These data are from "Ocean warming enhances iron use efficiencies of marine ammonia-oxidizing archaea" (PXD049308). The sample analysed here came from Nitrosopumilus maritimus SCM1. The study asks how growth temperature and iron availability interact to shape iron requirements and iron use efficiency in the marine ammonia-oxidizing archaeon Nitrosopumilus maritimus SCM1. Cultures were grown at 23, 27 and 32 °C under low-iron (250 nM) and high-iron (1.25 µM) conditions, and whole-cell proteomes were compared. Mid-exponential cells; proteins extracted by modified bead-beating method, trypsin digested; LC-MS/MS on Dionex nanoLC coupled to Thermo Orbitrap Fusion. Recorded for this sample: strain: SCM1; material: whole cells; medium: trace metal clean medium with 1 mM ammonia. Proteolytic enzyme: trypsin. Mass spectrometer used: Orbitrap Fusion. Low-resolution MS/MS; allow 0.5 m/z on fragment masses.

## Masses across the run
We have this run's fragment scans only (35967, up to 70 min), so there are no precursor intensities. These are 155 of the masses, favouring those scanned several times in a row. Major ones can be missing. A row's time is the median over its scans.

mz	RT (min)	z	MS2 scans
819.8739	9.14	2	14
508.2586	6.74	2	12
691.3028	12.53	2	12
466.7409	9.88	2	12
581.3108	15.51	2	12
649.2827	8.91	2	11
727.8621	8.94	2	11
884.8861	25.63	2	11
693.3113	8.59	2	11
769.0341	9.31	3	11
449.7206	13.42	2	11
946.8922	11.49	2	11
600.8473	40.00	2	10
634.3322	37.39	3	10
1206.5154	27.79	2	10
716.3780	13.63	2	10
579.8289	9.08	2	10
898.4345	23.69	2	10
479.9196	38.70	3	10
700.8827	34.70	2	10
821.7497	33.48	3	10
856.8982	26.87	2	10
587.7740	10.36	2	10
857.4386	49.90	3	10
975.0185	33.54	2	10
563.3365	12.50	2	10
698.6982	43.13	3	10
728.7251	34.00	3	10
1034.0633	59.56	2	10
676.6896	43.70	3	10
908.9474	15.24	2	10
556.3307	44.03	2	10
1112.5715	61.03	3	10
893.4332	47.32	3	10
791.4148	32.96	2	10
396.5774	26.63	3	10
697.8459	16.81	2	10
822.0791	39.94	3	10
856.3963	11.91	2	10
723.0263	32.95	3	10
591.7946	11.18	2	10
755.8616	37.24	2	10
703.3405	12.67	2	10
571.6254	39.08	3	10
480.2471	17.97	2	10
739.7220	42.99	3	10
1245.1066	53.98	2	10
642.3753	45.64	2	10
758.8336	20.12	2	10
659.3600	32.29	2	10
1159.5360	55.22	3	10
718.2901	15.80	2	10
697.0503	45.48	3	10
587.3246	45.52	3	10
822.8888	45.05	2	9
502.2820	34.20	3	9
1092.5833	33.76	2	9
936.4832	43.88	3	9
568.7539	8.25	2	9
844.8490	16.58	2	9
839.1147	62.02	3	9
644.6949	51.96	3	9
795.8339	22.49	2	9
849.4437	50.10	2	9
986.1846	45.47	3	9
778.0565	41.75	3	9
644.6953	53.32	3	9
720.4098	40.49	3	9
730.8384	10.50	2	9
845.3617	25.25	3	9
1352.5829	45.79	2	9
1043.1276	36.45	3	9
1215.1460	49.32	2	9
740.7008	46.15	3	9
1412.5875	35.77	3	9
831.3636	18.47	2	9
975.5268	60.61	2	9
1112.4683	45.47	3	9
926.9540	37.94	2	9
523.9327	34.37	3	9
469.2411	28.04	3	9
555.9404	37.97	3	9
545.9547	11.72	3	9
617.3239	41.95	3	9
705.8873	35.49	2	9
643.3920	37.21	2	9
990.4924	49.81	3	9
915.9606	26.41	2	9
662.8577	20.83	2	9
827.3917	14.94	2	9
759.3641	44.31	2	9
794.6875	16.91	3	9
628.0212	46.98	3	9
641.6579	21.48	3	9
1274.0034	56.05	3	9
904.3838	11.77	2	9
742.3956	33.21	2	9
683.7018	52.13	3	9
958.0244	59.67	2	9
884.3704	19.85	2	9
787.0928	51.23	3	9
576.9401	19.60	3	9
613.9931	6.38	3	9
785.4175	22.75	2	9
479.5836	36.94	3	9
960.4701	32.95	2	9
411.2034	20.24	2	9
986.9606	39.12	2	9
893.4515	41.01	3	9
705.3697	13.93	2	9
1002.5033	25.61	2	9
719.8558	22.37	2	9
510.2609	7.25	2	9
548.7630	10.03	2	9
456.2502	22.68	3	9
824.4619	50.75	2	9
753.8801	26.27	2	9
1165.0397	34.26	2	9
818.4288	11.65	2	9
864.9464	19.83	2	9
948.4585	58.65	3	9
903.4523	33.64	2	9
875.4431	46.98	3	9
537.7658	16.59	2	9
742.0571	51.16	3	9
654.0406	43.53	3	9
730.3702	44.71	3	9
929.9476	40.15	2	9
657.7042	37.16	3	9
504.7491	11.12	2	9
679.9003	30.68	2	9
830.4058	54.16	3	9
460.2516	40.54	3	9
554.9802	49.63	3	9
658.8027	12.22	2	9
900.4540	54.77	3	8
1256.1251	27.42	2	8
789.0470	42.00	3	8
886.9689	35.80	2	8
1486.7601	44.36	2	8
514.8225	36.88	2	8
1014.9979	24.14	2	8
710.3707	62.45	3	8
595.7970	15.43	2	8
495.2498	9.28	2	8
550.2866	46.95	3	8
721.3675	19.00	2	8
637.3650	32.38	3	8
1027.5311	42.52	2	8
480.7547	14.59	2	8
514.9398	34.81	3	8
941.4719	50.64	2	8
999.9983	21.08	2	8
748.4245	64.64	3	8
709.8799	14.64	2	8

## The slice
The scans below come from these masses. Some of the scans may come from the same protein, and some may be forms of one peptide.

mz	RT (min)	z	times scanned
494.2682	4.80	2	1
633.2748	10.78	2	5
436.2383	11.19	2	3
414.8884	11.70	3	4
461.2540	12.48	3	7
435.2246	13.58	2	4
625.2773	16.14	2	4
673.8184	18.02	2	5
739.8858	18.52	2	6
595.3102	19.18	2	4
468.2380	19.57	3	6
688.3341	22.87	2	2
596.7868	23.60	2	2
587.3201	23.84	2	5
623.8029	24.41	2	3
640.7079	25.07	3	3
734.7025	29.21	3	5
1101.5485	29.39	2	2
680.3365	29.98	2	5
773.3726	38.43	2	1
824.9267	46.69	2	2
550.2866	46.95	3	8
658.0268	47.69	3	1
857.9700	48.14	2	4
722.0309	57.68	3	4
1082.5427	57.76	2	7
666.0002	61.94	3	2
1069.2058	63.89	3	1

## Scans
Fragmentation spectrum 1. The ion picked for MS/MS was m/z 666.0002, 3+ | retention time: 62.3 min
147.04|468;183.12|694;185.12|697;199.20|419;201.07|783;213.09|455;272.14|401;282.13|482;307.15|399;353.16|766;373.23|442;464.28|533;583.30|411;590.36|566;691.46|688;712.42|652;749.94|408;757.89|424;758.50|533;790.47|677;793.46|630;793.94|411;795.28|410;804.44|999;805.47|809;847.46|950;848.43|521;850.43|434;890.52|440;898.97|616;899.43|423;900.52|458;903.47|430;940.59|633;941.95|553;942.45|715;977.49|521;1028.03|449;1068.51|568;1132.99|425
Assigned peaks: 147.04 [y(1) +K], 307.15 [y(2) +C[Carbamidomethyl]], 583.30 [y(4) +YL], 712.42 [y(5) +E], 940.59 [y(7) +DL], 1068.51 [y(9) +GA], 941.95 [y(17)^2], 201.07 [b(2) +IS], 272.14 [b(3) +A]
Interpretation: ISAISHGYVGADLEYLC[Carbamidomethyl]K
How sure: near certain

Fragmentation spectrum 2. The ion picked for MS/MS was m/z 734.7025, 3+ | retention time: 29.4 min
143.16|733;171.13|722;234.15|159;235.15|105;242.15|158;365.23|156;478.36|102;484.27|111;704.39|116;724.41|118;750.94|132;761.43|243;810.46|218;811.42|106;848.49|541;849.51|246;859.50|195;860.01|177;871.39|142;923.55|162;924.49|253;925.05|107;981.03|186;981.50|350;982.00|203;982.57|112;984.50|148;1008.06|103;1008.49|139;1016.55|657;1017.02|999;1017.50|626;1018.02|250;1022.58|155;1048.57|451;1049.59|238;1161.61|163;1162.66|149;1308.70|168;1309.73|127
Assigned peaks: 234.15 [y(2) +SK], 365.23 [y(3) +M], 478.36 [y(4) +I], 704.39 [y(6) +PE], 761.43 [y(7) +G], 848.49 [y(8) +S], 1048.57 [y(10) +SI], 1161.61 [y(11) +I], 1308.70 [y(12) +F], 859.50 [y(16)^2], 981.03 [y(18)^2 +NE], 1016.55 [y(19)^2 +A], 171.13 [b(2) +AV], 242.15 [b(3) +A], 143.16 [a(2)], 849.51 [y(8)+i], 1049.59 [y(10)+i], 1162.66 [y(11)+i], 1309.73 [y(12)+i]
Interpretation: AVANESNAHFISISGPEIMSK
How sure: near certain

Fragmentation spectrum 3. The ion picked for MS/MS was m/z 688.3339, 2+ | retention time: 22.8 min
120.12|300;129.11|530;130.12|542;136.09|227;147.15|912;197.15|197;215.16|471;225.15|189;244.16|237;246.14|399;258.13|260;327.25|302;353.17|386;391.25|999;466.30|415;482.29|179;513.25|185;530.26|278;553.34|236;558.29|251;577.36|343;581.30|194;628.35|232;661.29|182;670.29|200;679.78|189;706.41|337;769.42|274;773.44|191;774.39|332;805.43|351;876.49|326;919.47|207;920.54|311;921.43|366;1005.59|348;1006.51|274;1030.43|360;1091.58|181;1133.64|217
Assigned peaks: 147.15 [y(1) +K], 391.25 [y(3) +PM[Oxidation]], 577.36 [y(4) +W], 706.41 [y(5) +E], 805.43 [y(6) +V], 876.49 [y(7) +A], 1005.59 [y(8) +E], 1133.64 [y(9) +Q], 670.29 [b(6)], 129.11 [y(1)-18], 130.12 [y(1)-17], 558.29 [y(9)-18^2], 225.15 [b(2)-18], 353.17 [b(3)-18], 482.29 [b(4)-18], 553.34 [b(5)-18], 215.16 [a(2)], 1006.51 [y(8)+i]
Interpretation: ELQEAVEWPM[Oxidation]K
How sure: near certain

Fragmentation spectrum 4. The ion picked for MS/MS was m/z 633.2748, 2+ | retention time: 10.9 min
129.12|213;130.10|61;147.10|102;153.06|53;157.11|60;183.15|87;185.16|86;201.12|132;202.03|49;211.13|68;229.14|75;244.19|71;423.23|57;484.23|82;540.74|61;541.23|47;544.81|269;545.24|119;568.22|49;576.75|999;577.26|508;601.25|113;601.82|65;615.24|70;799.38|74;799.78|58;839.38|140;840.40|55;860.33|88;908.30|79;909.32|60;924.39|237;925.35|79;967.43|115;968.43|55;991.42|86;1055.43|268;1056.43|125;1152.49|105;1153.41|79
Assigned peaks: 147.10 [y(1) +K], 423.23 [y(3) +M[Oxidation]E], 924.39 [y(8)], 1055.43 [y(9) +M], 1152.49 [y(10) +P], 576.75 [y(10)^2], 211.13 [b(2) +IP], 129.12 [y(1)-18], 183.15 [a(2)], 601.25 [a(6)], 925.35 [y(8)+i], 1056.43 [y(9)+i], 1153.41 [y(10)+i]
Interpretation: IPMGDDVDM[Oxidation]EK
How sure: very likely

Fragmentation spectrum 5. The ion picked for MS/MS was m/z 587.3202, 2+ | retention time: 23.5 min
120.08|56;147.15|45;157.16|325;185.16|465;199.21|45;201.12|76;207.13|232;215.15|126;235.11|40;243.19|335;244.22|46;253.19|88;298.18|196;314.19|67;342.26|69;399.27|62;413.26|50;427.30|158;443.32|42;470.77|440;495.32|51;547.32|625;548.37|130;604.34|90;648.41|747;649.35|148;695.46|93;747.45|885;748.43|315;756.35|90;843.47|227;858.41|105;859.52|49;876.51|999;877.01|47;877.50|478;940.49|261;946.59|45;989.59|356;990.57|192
Assigned peaks: 547.32 [y(5)], 648.41 [y(6) +T], 747.45 [y(7) +V], 876.51 [y(8) +E], 989.59 [y(9) +I], 495.32 [y(9)^2], 185.16 [b(2) +AL], 298.18 [b(3) +I], 427.30 [b(4) +E], 858.41 [y(8)-18], 157.16 [a(2)], 399.27 [a(4)], 548.37 [y(5)+i], 649.35 [y(6)+i], 748.43 [y(7)+i], 990.57 [y(9)+i]
Interpretation: ALIEVTPSGMR
How sure: near certain

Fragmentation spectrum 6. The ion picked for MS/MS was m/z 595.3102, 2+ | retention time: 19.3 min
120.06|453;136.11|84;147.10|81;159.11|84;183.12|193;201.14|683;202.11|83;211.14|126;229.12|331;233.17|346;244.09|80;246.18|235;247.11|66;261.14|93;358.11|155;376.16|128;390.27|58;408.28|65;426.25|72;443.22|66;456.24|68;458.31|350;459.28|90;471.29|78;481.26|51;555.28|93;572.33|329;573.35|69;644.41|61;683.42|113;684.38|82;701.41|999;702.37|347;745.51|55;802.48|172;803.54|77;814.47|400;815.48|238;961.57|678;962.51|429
Assigned peaks: 147.10 [y(1) +K], 246.18 [y(2) +V], 458.31 [y(4) +PD], 572.33 [y(5) +N], 701.41 [y(6) +E], 814.47 [y(7) +I], 961.57 [y(8) +F], 481.26 [y(8)^2], 229.12 [b(2) +EV], 376.16 [b(3) +F], 555.28 [y(5)-17], 683.42 [y(6)-18], 211.14 [b(2)-18], 358.11 [b(3)-18], 471.29 [b(4)-18], 201.14 [a(2)], 120.06 [F immonium], 459.28 [y(4)+i], 573.35 [y(5)+i], 702.37 [y(6)+i], 815.48 [y(7)+i], 962.51 [y(8)+i]
Interpretation: EVFIENPDVK
How sure: near certain

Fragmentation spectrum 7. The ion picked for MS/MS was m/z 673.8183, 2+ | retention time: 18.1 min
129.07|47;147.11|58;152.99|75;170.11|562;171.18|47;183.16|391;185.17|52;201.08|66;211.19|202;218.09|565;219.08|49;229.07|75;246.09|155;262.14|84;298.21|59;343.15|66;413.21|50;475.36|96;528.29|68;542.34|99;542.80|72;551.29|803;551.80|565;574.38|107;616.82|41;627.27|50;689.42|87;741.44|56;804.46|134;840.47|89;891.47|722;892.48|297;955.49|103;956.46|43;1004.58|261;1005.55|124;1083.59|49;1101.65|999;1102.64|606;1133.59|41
Assigned peaks: 147.11 [y(1) +K], 262.14 [y(2) +D], 475.36 [y(4) +NV], 574.38 [y(5) +V], 689.42 [y(6) +D], 804.46 [y(7) +D], 891.47 [y(8) +S], 1004.58 [y(9) +L], 1101.65 [y(10) +P], 551.29 [y(10)^2], 616.82 [y(11)^2 +M], 246.09 [b(2) +NM], 343.15 [b(3) +P], 129.07 [y(1)-18], 1083.59 [y(10)-18], 542.34 [y(10)-18^2], 229.07 [b(2)-17], 218.09 [a(2)], 892.48 [y(8)+i], 1005.55 [y(9)+i], 1102.64 [y(10)+i]
Interpretation: NMPLSDDVNVDK
How sure: near certain

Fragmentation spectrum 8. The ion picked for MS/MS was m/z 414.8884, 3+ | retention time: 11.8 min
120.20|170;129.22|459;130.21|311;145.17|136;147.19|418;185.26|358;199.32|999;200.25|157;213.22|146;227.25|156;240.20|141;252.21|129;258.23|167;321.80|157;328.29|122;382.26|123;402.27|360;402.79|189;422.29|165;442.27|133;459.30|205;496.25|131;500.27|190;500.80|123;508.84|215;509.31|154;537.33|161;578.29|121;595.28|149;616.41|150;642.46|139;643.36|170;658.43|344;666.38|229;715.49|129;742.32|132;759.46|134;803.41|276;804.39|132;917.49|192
Assigned peaks: 147.19 [y(1) +K], 422.29 [y(3) +FQ], 537.33 [y(4) +D], 666.38 [y(5) +E], 803.41 [y(6) +H], 402.27 [y(6)^2], 917.49 [y(7) +N], 459.30 [y(7)^2], 508.84 [y(8)^2 +V], 227.25 [b(2) +LI], 129.22 [y(1)-18], 258.23 [y(2)-17], 199.32 [a(2)], 120.20 [F immonium], 804.39 [y(6)+i]
Interpretation: LIVNHEDFQK
How sure: near certain

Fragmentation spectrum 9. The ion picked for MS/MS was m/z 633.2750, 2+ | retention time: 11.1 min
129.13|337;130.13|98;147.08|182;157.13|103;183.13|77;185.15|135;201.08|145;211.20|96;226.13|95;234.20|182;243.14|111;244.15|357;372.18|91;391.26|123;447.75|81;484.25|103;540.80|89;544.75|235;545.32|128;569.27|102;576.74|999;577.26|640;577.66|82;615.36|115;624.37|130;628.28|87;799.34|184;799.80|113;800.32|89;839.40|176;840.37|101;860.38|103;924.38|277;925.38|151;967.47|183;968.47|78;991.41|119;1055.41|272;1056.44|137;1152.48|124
Same precursor as scan 4 and at about the same time. Recurring here: scan 4's b(2), y(1), y(8), y(9), y(10) and y(10)^2.
Assigned peaks: 147.08 [y(1) +K], 924.38 [y(8)], 1055.41 [y(9) +M], 1152.48 [y(10) +P], 576.74 [y(10)^2], 211.20 [b(2) +IP], 129.13 [y(1)-18], 183.13 [a(2)], 624.37 [precursor-18^2], 925.38 [y(8)+i], 1056.44 [y(9)+i]
Interpretation: IPMGDDVDM[Oxidation]EK
How sure: likely
Also possible: IPM[Oxidation]GDDVDMEK, long shot
Positional isomers that this scan does not fully resolve.

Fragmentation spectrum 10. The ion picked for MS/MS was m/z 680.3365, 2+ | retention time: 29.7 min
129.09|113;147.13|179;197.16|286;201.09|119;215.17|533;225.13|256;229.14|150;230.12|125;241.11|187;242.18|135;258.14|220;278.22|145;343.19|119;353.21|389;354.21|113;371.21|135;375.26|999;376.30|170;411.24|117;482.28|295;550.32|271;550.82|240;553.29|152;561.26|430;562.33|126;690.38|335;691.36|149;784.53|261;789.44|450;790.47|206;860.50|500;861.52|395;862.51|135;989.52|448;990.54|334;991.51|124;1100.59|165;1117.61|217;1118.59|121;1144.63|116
Compared with scan 3, this peptide measures about 15.99 Da lighter. Recurring here: that scan's y(1). Moved by the same mass: that scan's y(3) to 375.26, y(4) to 561.26, y(5) to 690.38, y(6) to 789.44, y(7) to 860.50.
Assigned peaks: 147.13 [y(1) +K], 278.22 [y(2) +M], 375.26 [y(3) +P], 561.26 [y(4) +W], 690.38 [y(5) +E], 789.44 [y(6) +V], 860.50 [y(7) +A], 989.52 [y(8) +E], 1117.61 [y(9) +Q], 371.21 [b(3) +ELQ], 129.09 [y(1)-18], 1100.59 [y(9)-17], 550.32 [y(9)-18^2], 225.13 [b(2)-18], 353.21 [b(3)-18], 482.28 [b(4)-18], 553.29 [b(5)-18], 215.17 [a(2)], 343.19 [a(3)], 376.30 [y(3)+i], 562.33 [y(4)+i], 691.36 [y(5)+i], 790.47 [y(6)+i], 990.54 [y(8)+i], 1118.59 [y(9)+i]
Interpretation: ELQEAVEWPMK
How sure: near certain

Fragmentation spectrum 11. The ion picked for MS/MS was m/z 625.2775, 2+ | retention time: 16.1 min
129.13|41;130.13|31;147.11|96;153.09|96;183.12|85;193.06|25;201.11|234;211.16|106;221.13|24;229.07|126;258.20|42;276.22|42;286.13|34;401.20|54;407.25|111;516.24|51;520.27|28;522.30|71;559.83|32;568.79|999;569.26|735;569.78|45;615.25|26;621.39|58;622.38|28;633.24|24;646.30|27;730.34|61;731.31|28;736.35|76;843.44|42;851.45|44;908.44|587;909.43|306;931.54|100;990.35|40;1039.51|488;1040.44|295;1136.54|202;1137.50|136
Against scan 4, this peptide measures about 15.99 Da lighter. Recurring here: scan 4's b(2) and y(1). Shifted by that mass, divided by the ion's charge: that scan's y(3) to 407.25, y(8) to 908.44, y(9) to 1039.51, y(10) to 1136.54, y(10)^2 to 568.79.
Assigned peaks: 147.11 [y(1) +K], 276.22 [y(2) +E], 407.25 [y(3) +M], 522.30 [y(4) +D], 621.39 [y(5) +V], 736.35 [y(6) +D], 851.45 [y(7) +D], 908.44 [y(8) +G], 1039.51 [y(9) +M], 520.27 [y(9)^2], 1136.54 [y(10) +P], 568.79 [y(10)^2], 211.16 [b(2) +IP], 843.44 [b(8)], 129.13 [y(1)-18], 258.20 [y(2)-18], 559.83 [y(10)-18^2], 193.06 [b(2)-18], 183.12 [a(2)], 622.38 [y(5)+i], 909.43 [y(8)+i], 1040.44 [y(9)+i], 1137.50 [y(10)+i]
Interpretation: IPMGDDVDMEK
How sure: near certain

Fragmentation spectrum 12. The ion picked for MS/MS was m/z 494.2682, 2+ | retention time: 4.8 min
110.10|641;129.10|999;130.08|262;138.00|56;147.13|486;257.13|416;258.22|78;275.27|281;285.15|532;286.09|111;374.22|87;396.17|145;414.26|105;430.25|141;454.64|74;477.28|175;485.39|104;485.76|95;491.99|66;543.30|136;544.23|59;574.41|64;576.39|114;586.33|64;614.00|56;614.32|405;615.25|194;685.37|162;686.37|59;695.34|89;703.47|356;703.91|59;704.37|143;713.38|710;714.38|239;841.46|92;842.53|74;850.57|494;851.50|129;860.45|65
Assigned peaks: 147.13 [y(1) +K], 275.27 [y(2) +K], 374.22 [y(3) +V], 574.41 [y(5) +EA], 703.47 [y(6) +E], 850.57 [y(7) +F], 285.15 [b(2) +HF], 414.26 [b(3) +E], 543.30 [b(4) +E], 614.32 [b(5) +A], 713.38 [b(6) +V], 841.46 [b(7) +K], 129.10 [y(1)-18], 396.17 [b(3)-18], 695.34 [b(6)-18], 257.13 [a(2)], 586.33 [a(5)], 685.37 [a(6) or y(6)-18], 485.39 [precursor-18^2], 544.23 [b(4)+i], 615.25 [b(5)+i], 714.38 [b(6)+i], 851.50 [y(7)+i]
Interpretation: HFEEAVKK
How sure: near certain

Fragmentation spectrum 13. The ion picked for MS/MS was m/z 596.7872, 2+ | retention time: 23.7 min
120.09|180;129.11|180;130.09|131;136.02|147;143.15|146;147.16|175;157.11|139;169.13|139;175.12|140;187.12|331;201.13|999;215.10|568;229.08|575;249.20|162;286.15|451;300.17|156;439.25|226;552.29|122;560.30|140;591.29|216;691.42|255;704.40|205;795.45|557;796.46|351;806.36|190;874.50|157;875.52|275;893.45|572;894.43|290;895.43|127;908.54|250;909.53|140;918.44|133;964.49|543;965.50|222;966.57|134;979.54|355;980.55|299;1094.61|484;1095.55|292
Assigned peaks: 175.12 [y(1) +R], 560.30 [y(5)], 691.42 [y(6) +M], 806.36 [y(7) +D], 893.45 [y(8) +S], 964.49 [y(9) +A], 229.08 [b(2) +DL], 300.17 [b(3) +A], 157.11 [y(1)-18], 875.52 [y(8)-18], 201.13 [a(2)], 894.43 [y(8)+i], 965.50 [y(9)+i]
Interpretation: DLASDMNASIR
How sure: near certain

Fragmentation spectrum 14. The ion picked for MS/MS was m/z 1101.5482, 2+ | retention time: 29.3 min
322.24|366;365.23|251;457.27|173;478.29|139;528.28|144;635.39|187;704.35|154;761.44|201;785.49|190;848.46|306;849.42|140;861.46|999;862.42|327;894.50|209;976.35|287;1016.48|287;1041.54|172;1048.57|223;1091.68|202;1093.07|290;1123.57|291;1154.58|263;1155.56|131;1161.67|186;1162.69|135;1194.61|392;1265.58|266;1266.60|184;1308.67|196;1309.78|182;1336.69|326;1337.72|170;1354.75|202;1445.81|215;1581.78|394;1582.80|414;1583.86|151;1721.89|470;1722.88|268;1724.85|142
The same neutral mass as scan 2, in a different charge state and at about the same time. The peaks in common include that scan's y(4), y(6), y(7), y(8), y(10), y(11), y(12) and y(19)^2.
Assigned peaks: 365.23 [y(3) +MSK], 478.29 [y(4) +I], 704.35 [y(6) +PE], 761.44 [y(7) +G], 848.46 [y(8) +S], 1048.57 [y(10) +SI], 1161.67 [y(11) +I], 1308.67 [y(12) +F], 1445.81 [y(13) +H], 1016.48 [y(19)^2], 894.50 [b(9)], 1041.54 [b(10) +F], 1154.58 [b(11) +I], 1354.75 [b(13) +SI], 1724.85 [b(17)], 1336.69 [b(13)-18], 457.27 [a(5)], 849.42 [y(8)+i], 1155.56 [b(11)+i], 1162.69 [y(11)+i], 1309.78 [y(12)+i]
Interpretation: AVANESNAHFISISGPEIMSK
How sure: near certain

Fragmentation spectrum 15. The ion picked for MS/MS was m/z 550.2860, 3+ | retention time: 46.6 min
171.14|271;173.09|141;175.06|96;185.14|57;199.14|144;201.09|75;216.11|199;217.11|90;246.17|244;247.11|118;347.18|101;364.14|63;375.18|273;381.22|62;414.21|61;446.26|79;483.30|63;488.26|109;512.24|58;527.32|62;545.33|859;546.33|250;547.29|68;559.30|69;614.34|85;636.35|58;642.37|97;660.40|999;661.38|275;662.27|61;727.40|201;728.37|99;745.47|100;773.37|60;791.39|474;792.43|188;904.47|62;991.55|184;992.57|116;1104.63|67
Assigned peaks: 175.06 [y(1) +R], 246.17 [y(2) +A], 375.18 [y(3) +E], 488.26 [y(4) +L], 660.40 [y(6) +DG], 791.39 [y(7) +M], 904.47 [y(8) +L], 991.55 [y(9) +S], 199.14 [b(2) +VV], 414.21 [b(4) +SQ], 745.47 [b(7) +MLS], 642.37 [y(6)-18], 773.37 [y(7)-18], 727.40 [b(7)-18], 364.14 [b(7)-18^2], 171.14 [a(2)], 545.33 [y(5) or b(5)], 661.38 [y(6)+i], 728.37 [b(7)-18+i], 792.43 [y(7)+i], 992.57 [y(9)+i]
Interpretation: VVSQMLSLMDGLEAR
How sure: near certain

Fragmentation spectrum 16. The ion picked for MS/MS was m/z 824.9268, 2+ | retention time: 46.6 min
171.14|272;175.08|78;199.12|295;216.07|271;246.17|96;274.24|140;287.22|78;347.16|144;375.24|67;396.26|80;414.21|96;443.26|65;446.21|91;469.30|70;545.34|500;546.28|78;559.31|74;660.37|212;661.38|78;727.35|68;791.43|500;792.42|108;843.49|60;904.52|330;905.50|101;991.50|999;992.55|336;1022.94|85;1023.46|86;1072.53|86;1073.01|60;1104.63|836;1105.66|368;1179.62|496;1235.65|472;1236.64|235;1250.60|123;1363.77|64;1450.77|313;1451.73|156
Same neutral mass as scan 15, at another charge and at about the same time. The peaks in common include scan 15's b(4), y(1), y(2), y(3), y(6), y(7), y(8) and y(9).
Assigned peaks: 175.08 [y(1) +R], 246.17 [y(2) +A], 375.24 [y(3) +E], 660.37 [y(6) +DGL], 791.43 [y(7) +M], 904.52 [y(8) +L], 991.50 [y(9) +S], 1104.63 [y(10) +L], 1235.65 [y(11) +M], 1363.77 [y(12) +Q], 1450.77 [y(13) +S], 199.12 [b(2) +VV], 414.21 [b(4) +SQ], 727.35 [b(7)-18], 171.14 [a(2)], 545.34 [y(5) or b(5)], 661.38 [y(6)+i], 792.42 [y(7)+i], 905.50 [y(8)+i], 992.55 [y(9)+i], 1105.66 [y(10)+i], 1236.64 [y(11)+i], 1451.73 [y(13)+i]
Interpretation: VVSQMLSLMDGLEAR
How sure: near certain

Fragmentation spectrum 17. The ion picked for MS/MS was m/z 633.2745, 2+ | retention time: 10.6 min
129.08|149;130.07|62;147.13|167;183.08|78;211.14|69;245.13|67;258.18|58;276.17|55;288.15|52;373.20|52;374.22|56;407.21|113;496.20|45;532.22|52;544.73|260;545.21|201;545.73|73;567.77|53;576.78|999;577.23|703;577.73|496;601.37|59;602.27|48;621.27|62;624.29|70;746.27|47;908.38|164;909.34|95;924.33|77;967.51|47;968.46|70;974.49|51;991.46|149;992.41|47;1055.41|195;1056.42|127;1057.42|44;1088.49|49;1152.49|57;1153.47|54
The same precursor as scan 4 and at about the same time. A modification may sit on another residue here, which would move the fragments between the two sites. Shared peaks include that scan's b(2), y(1), y(9), y(10) and y(10)^2.
Assigned peaks: 147.13 [y(1) +K], 276.17 [y(2) +E], 407.21 [y(3) +M], 621.27 [y(5) +VD], 908.38 [y(8) +GDD], 1055.41 [y(9) +M[Oxidation]], 1152.49 [y(10) +P], 576.78 [y(10)^2], 211.14 [b(2) +IP], 129.08 [y(1)-18], 258.18 [y(2)-18], 567.77 [y(10)-18^2], 183.08 [a(2)], 624.29 [precursor-18^2], 909.34 [y(8)+i], 1056.42 [y(9)+i]
Interpretation: IPM[Oxidation]GDDVDMEK
How sure: near certain

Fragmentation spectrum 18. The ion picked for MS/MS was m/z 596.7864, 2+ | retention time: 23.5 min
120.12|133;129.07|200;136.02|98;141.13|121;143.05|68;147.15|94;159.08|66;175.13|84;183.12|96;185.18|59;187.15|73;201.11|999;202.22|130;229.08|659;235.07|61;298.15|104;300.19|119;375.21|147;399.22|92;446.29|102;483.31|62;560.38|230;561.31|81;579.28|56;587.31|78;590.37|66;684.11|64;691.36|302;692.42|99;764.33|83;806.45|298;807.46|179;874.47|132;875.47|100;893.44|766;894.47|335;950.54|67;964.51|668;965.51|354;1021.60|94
Same precursor as scan 13 and at about the same time. Shared peaks include scan 13's b(2), b(3), y(1), y(5), y(6), y(7), y(8) and y(9).
Assigned peaks: 175.13 [y(1) +R], 375.21 [y(3) +SI], 446.29 [y(4) +A], 560.38 [y(5) +N], 691.36 [y(6) +M], 806.45 [y(7) +D], 893.44 [y(8) +S], 964.51 [y(9) +A], 229.08 [b(2) +DL], 300.19 [b(3) +A], 201.11 [a(2)], 561.31 [y(5)+i], 692.42 [y(6)+i], 807.46 [y(7)+i], 894.47 [y(8)+i], 965.51 [y(9)+i]
Interpretation: DLASDMNASIR
How sure: near certain

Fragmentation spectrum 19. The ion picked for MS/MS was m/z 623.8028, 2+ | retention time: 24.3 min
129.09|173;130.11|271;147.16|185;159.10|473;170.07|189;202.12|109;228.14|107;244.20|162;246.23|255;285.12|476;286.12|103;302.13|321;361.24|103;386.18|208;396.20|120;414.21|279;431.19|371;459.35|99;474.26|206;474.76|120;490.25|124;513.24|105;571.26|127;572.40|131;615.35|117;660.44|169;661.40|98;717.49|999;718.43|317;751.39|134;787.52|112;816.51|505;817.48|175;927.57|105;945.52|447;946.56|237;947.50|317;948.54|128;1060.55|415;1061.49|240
Assigned peaks: 147.16 [y(1) +K], 246.23 [y(2) +V], 361.24 [y(3) +D], 490.25 [y(4) +E], 660.44 [y(6) +GL], 717.49 [y(7) +G], 816.51 [y(8) +V], 945.52 [y(9) +E], 1060.55 [y(10) +D], 302.13 [b(2) +WD], 431.19 [b(3) +E], 129.09 [y(1)-18], 130.11 [y(1)-17], 228.14 [y(2)-18], 927.57 [y(9)-18], 414.21 [b(3)-17], 513.24 [b(4)-17], 718.43 [y(7)+i], 817.48 [y(8)+i], 946.56 [y(9)+i], 1061.49 [y(10)+i]
Interpretation: WDEVGGLEDVK
How sure: near certain

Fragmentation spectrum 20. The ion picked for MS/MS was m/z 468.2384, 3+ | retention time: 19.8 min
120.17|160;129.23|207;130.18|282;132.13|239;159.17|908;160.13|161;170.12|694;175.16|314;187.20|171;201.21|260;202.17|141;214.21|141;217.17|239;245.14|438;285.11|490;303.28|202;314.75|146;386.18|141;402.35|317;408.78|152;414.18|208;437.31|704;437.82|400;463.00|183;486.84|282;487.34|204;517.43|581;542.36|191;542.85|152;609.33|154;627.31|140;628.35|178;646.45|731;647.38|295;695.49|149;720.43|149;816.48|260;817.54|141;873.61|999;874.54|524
Against scan 19, this peptide measures about 156.10 Da heavier. Shifted by that mass: that scan's y(1) to 303.28 (y(2) here), y(2) to 402.35 (y(3) here), y(3) to 517.43 (y(4) here), y(4) to 646.45 (y(5) here), y(6) to 816.48 (y(7) here).
Assigned peaks: 175.16 [y(1) +R], 303.28 [y(2) +K], 402.35 [y(3) +V], 517.43 [y(4) +D], 646.45 [y(5) +E], 816.48 [y(7) +GL], 408.78 [y(7)^2], 873.61 [y(8) +G], 437.31 [y(8)^2], 486.84 [y(9)^2 +V], 628.35 [y(5)-18], 159.17 [W immonium], 647.38 [y(5)+i], 817.54 [y(7)+i], 874.54 [y(8)+i]
Interpretation: WDEVGGLEDVKR
How sure: near certain

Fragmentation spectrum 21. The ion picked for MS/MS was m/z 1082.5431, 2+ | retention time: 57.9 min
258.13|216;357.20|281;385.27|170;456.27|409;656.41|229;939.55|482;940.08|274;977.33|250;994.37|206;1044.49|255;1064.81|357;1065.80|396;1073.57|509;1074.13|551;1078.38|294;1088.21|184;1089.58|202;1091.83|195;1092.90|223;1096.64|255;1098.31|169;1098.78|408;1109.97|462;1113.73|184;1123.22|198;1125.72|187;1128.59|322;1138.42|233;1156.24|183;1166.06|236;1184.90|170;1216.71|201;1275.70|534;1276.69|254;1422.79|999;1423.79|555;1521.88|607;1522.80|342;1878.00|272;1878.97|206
Assigned peaks: 385.27 [y(3) +PIR], 456.27 [y(4) +A], 656.41 [y(6) +SI], 1128.59 [y(10)], 1275.70 [y(11) +F], 1422.79 [y(12) +F], 1521.88 [y(13) +V], 1878.00 [y(16) +PC[Carbamidomethyl]V], 939.55 [y(16)^2], 1073.57 [precursor-18^2], 1276.69 [y(11)+i], 1423.79 [y(12)+i], 1522.80 [y(13)+i], 1878.97 [y(16)+i]
Interpretation: QSAPC[Carbamidomethyl]VVFFDEIDSIAPIR
How sure: very likely

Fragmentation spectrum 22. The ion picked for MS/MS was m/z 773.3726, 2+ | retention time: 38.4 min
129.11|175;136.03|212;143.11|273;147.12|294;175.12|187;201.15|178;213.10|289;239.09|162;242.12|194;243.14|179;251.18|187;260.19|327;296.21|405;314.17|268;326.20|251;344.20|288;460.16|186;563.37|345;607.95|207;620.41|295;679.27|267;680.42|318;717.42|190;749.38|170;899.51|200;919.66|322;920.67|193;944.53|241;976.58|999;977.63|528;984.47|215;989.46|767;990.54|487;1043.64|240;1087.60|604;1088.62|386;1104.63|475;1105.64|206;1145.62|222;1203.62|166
Assigned peaks: 175.12 [y(1) +R], 679.27 [y(5)], 989.46 [y(7) +FY], 143.11 [a(2)], 136.03 [Y immonium], 990.54 [y(7)+i]
Interpretation: GITDGIFYFNNER
How sure: very likely

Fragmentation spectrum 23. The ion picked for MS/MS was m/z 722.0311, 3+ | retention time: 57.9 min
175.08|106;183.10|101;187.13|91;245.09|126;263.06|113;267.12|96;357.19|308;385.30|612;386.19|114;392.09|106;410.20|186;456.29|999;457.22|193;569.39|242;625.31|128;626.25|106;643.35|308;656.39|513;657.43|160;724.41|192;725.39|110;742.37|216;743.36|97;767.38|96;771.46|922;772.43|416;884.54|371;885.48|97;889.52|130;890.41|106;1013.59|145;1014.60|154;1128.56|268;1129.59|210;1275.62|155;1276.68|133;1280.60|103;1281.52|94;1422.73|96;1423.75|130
The same neutral mass as scan 21, at another charge and at about the same time. Recurring here: that scan's y(3), y(4), y(6), y(10), y(11) and y(12).
Assigned peaks: 175.08 [y(1) +R], 385.30 [y(3) +PI], 456.29 [y(4) +A], 569.39 [y(5) +I], 656.39 [y(6) +S], 771.46 [y(7) +D], 884.54 [y(8) +I], 1013.59 [y(9) +E], 1128.56 [y(10) +D], 1275.62 [y(11) +F], 1422.73 [y(12) +F], 643.35 [b(6)], 742.37 [b(7) +V], 889.52 [b(8) +F], 1280.60 [b(11) +FDE], 625.31 [b(6)-18], 724.41 [b(7)-18], 386.19 [y(3)+i], 457.22 [y(4)+i], 657.43 [y(6)+i], 743.36 [b(7)+i], 772.43 [y(7)+i], 885.48 [y(8)+i], 1129.59 [y(10)+i], 1276.68 [y(11)+i], 1281.52 [b(11)+i]
Interpretation: QSAPC[Carbamidomethyl]VVFFDEIDSIAPIR
How sure: near certain

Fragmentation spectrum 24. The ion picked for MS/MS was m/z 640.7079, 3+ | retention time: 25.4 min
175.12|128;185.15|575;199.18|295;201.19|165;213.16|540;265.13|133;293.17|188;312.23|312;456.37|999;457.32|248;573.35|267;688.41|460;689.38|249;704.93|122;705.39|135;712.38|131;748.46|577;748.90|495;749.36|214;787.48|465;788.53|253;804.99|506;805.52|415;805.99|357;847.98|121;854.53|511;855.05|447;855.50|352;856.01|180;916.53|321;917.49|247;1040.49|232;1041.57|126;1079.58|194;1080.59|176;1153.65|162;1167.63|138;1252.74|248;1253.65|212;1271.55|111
Assigned peaks: 175.12 [y(1) +R], 456.37 [y(4) +PAL], 704.93 [y(13)^2], 748.46 [y(14)^2 +S], 804.99 [y(15)^2 +I], 854.53 [y(16)^2 +V], 213.16 [b(2) +VI], 312.23 [b(3) +V], 185.15 [a(2)], 457.32 [y(4)+i]
Interpretation: VIVISATNRPNAIDPALR
How sure: very likely

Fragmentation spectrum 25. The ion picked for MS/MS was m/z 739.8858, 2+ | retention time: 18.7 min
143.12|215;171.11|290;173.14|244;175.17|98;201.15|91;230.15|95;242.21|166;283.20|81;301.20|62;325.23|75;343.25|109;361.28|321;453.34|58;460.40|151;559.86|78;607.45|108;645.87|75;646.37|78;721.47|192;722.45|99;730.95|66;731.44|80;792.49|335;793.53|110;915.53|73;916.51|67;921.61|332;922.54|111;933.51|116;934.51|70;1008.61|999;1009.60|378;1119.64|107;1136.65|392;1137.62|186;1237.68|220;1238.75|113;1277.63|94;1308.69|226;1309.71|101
Assigned peaks: 175.17 [y(1) +R], 361.28 [y(3) +SV], 460.40 [y(4) +V], 607.45 [y(5) +F], 721.47 [y(6) +N], 792.49 [y(7) +A], 921.61 [y(8) +E], 1008.61 [y(9) +S], 1136.65 [y(10) +Q], 1237.68 [y(11) +T], 1308.69 [y(12) +A], 171.11 [b(2) +AV], 242.21 [b(3) +A], 343.25 [b(4) +T], 1119.64 [y(10)-17], 559.86 [y(10)-18^2], 645.87 [y(12)-18^2], 325.23 [b(4)-18], 453.34 [b(5)-18], 143.12 [a(2)], 730.95 [precursor-18^2], 722.45 [y(6)+i], 793.53 [y(7)+i], 922.54 [y(8)+i], 1009.60 [y(9)+i], 1137.62 [y(10)+i], 1238.75 [y(11)+i], 1309.71 [y(12)+i]
Interpretation: AVATQSEANFVSVR
How sure: near certain

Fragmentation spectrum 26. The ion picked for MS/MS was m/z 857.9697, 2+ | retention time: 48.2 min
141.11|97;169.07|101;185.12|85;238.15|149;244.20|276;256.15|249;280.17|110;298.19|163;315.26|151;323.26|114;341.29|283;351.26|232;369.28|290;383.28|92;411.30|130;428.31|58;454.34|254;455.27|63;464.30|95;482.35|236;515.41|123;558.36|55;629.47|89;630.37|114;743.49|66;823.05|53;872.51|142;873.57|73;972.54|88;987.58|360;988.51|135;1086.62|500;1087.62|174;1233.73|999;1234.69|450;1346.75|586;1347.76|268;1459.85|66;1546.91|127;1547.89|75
Assigned peaks: 244.20 [y(2) +PK], 315.26 [y(3) +A], 428.31 [y(4) +I], 515.41 [y(5) +S], 630.37 [y(6) +D], 743.49 [y(7) +I], 872.51 [y(8) +E], 987.58 [y(9) +D], 1086.62 [y(10) +V], 1233.73 [y(11) +F], 1346.75 [y(12) +I], 1459.85 [y(13) +I], 1546.91 [y(14) +S], 169.07 [b(2) +AP], 256.15 [b(3) +S], 369.28 [b(4) +I], 482.35 [b(5) +I], 629.47 [b(6) +F], 972.54 [b(9) +VDE], 298.19 [y(3)-17], 411.30 [y(4)-17], 238.15 [b(3)-18], 351.26 [b(4)-18], 464.30 [b(5)-18], 141.11 [a(2)], 341.29 [a(4)], 454.34 [a(5)], 873.57 [y(8)+i], 988.51 [y(9)+i], 1087.62 [y(10)+i], 1234.69 [y(11)+i], 1347.76 [y(12)+i], 1547.89 [y(14)+i]
Interpretation: APSIIFVDEIDSIAPK
How sure: near certain

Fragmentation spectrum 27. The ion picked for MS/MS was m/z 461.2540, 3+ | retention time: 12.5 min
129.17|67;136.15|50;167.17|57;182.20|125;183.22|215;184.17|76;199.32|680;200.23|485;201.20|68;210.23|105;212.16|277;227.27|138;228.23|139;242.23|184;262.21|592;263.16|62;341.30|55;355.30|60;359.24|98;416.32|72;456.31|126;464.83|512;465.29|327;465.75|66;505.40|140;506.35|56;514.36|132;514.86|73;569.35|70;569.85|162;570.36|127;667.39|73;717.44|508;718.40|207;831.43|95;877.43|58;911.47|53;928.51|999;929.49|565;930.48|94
Assigned peaks: 262.21 [y(2) +SR], 505.40 [y(4) +KD], 717.44 [y(6) +PD], 831.43 [y(7) +N], 416.32 [y(7)^2], 928.51 [y(8) +P], 464.83 [y(8)^2], 514.36 [y(9)^2 +V], 227.27 [b(2) +II], 355.30 [b(3) +Q], 877.43 [b(8)], 911.47 [y(8)-17], 569.35 [y(10)-18^2], 210.23 [b(2)-17], 199.32 [a(2)], 359.24 [y(6)^2 or y(3)-18], 506.35 [y(4)+i], 718.40 [y(6)+i], 929.49 [y(8)+i]
Interpretation: IIQVPNPDKDSR
How sure: near certain

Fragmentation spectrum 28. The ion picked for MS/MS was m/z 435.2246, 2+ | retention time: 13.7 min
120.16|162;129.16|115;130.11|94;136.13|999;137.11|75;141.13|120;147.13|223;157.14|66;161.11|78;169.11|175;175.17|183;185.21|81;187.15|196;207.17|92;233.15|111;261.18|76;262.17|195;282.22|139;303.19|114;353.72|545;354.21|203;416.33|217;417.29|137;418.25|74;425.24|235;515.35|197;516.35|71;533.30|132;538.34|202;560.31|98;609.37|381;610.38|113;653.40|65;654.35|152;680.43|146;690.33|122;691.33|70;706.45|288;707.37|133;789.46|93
Assigned peaks: 147.13 [y(1) +K], 262.17 [y(2) +D], 425.24 [y(3) +Y], 538.34 [y(4) +L], 609.37 [y(5) +A], 706.45 [y(6) +P], 353.72 [y(6)^2], 261.18 [b(2) +YP], 129.16 [y(1)-18], 233.15 [a(2)], 610.38 [y(5)+i], 707.37 [y(6)+i]
Interpretation: YPALYDK
How sure: near certain

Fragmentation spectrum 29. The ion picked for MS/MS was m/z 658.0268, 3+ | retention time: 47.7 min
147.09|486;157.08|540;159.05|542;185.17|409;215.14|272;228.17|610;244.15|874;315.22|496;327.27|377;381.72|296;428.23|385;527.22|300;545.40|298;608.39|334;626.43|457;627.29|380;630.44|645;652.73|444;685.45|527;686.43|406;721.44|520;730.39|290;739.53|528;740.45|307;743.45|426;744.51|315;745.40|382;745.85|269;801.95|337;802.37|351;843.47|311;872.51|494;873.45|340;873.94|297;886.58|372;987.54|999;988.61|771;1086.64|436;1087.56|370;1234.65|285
Against scan 26, the neutral mass is about 257.13 Da heavier. Recurring here: that scan's y(2), y(3), y(4), y(6), y(7), y(8), y(9) and y(10). Shifted by that mass: scan 26's b(4) to 626.43 (b(6) here), b(5) to 739.53 (b(7) here), b(6) to 886.58 (b(8) here).
Assigned peaks: 147.09 [y(1) +K], 244.15 [y(2) +P], 315.22 [y(3) +A], 428.23 [y(4) +I], 215.14 [y(4)^2], 630.44 [y(6) +DS], 743.45 [y(7) +I], 872.51 [y(8) +E], 987.54 [y(9) +D], 1086.64 [y(10) +V], 730.39 [y(13)^2 +IIF], 626.43 [b(6)], 739.53 [b(7) +I], 886.58 [b(8) +F], 608.39 [b(6)-18 or y(11)-18^2], 721.44 [b(7)-18 or y(13)-18^2], 740.45 [b(7)+i], 873.45 [y(8)+i], 988.61 [y(9)+i], 1087.56 [y(10)+i]
Interpretation: EKAPSIIFVDEIDSIAPK
How sure: near certain

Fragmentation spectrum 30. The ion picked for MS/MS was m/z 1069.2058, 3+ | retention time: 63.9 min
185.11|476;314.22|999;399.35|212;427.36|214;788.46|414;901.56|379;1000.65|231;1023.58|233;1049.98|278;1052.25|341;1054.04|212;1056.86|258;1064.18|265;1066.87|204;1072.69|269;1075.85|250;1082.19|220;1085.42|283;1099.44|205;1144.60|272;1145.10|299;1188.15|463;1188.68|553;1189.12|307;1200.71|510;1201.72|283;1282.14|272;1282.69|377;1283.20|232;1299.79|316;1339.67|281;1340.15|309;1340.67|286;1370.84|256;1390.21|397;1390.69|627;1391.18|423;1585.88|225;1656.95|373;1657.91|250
Assigned peaks: 788.46 [y(6)], 901.56 [y(7) +I], 1000.65 [y(8) +V], 1200.71 [y(10) +SL], 1299.79 [y(11) +V], 1370.84 [y(12) +A], 1585.88 [y(14) +NT], 1656.95 [y(15) +A], 1188.15 [y(23)^2], 1282.14 [y(25)^2 +GM], 1339.67 [y(26)^2 +D], 1390.21 [y(27)^2 +T], 185.11 [b(2) +IA], 314.22 [b(3) +E], 427.36 [b(4) +I], 399.35 [a(4)], 1201.72 [y(10)+i], 1657.91 [y(15)+i]
Interpretation: IAEITDGMSGADTSSIANTAVSLVIHEFLDK
How sure: near certain

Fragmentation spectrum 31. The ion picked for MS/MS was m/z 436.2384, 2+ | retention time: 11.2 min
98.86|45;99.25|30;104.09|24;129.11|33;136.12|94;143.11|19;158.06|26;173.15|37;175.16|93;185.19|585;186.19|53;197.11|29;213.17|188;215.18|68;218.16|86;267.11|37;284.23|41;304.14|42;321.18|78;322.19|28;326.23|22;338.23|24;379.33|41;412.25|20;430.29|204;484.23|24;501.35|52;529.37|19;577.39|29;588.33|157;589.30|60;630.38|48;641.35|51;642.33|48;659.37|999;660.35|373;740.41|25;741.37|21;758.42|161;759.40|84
Assigned peaks: 175.16 [y(1) +R], 338.23 [y(2) +Y], 501.35 [y(3) +Y], 588.33 [y(4) +S], 659.37 [y(5) +A], 758.42 [y(6) +V], 213.17 [b(2) +LV], 284.23 [b(3) +A], 158.06 [y(1)-17], 484.23 [y(3)-17], 641.35 [y(5)-18], 740.41 [y(6)-18], 185.19 [a(2)], 136.12 [Y immonium], 589.30 [y(4)+i], 660.35 [y(5)+i], 759.40 [y(6)+i]
Interpretation: LVASYYR
How sure: near certain

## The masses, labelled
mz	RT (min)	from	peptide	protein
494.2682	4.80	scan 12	HFEEAVKK	AAA family ATPase, CDC48 subfamily (A9A140)
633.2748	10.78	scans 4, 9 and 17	IPM[Oxidation]GDDVDMEK	AAA family ATPase, CDC48 subfamily (A9A140)
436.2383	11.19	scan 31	LVASYYR	AAA family ATPase, CDC48 subfamily (A9A140)
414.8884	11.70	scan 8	LIVNHEDFQK	AAA family ATPase, CDC48 subfamily (A9A140)
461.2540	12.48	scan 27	IIQVPNPDKDSR	AAA family ATPase, CDC48 subfamily (A9A140)
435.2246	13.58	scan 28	YPALYDK	AAA family ATPase, CDC48 subfamily (A9A140)
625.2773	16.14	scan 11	IPMGDDVDMEK	AAA family ATPase, CDC48 subfamily (A9A140)
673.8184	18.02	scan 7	NMPLSDDVNVDK	AAA family ATPase, CDC48 subfamily (A9A140)
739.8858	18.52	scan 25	AVATQSEANFVSVR	AAA family ATPase, CDC48 subfamily (A9A140)
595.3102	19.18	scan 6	EVFIENPDVK	AAA family ATPase, CDC48 subfamily (A9A140)
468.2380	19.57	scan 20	WDEVGGLEDVKR	AAA family ATPase, CDC48 subfamily (A9A140)
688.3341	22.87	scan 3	ELQEAVEWPM[Oxidation]K	AAA family ATPase, CDC48 subfamily (A9A140)
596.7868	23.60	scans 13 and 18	DLASDMNASIR	DUF309 domain-containing protein (A9A219)
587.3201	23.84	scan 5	ALIEVTPSGMR	AAA family ATPase, CDC48 subfamily (A9A140)
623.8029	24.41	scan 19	WDEVGGLEDVK	AAA family ATPase, CDC48 subfamily (A9A140)
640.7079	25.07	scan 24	VIVISATNRPNAIDPALR	AAA family ATPase, CDC48 subfamily (A9A140)
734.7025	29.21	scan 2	AVANESNAHFISISGPEIMSK	AAA family ATPase, CDC48 subfamily (A9A140)
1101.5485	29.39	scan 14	AVANESNAHFISISGPEIMSK	AAA family ATPase, CDC48 subfamily (A9A140)
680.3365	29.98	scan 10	ELQEAVEWPMK	AAA family ATPase, CDC48 subfamily (A9A140)
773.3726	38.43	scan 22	GITDGIFYFNNER	DUF309 domain-containing protein (A9A219)
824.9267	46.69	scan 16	VVSQMLSLMDGLEAR	AAA family ATPase, CDC48 subfamily (A9A140)
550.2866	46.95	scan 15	VVSQMLSLMDGLEAR	AAA family ATPase, CDC48 subfamily (A9A140)
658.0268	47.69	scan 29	EKAPSIIFVDEIDSIAPK	AAA family ATPase, CDC48 subfamily (A9A140)
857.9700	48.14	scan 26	APSIIFVDEIDSIAPK	AAA family ATPase, CDC48 subfamily (A9A140)
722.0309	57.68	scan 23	QSAPC[Carbamidomethyl]VVFFDEIDSIAPIR	AAA family ATPase, CDC48 subfamily (A9A140)
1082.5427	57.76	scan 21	QSAPC[Carbamidomethyl]VVFFDEIDSIAPIR	AAA family ATPase, CDC48 subfamily (A9A140)
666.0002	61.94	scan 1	ISAISHGYVGADLEYLC[Carbamidomethyl]K	AAA family ATPase, CDC48 subfamily (A9A140)
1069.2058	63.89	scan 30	IAEITDGMSGADTSSIANTAVSLVIHEFLDK	AAA family ATPase, CDC48 subfamily (A9A140)

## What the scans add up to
- Scans 1, 2, 3, 4, 5, 6, 7, 8, 9, 10, 11, 12, 14, 15, 16, 17, 19, 20, 21, 23, 24, 25, 26, 27, 28, 29, 30 and 31: 21 peptides of AAA family ATPase, CDC48 subfamily (Nmar_0101, A9A140). These scans cover residues 230-250, 268-285, 297-311, 314-331, 360-389, 418-478, 503-516, 541-559, 613-624, 635-676, 696-703 and 716-722 of its 722 residues.
- Scans 13, 18 and 22: 2 peptides of DUF309 domain-containing protein (Nmar_0536, A9A219). These scans cover residues 27-37 and 86-98 of its 186 residues.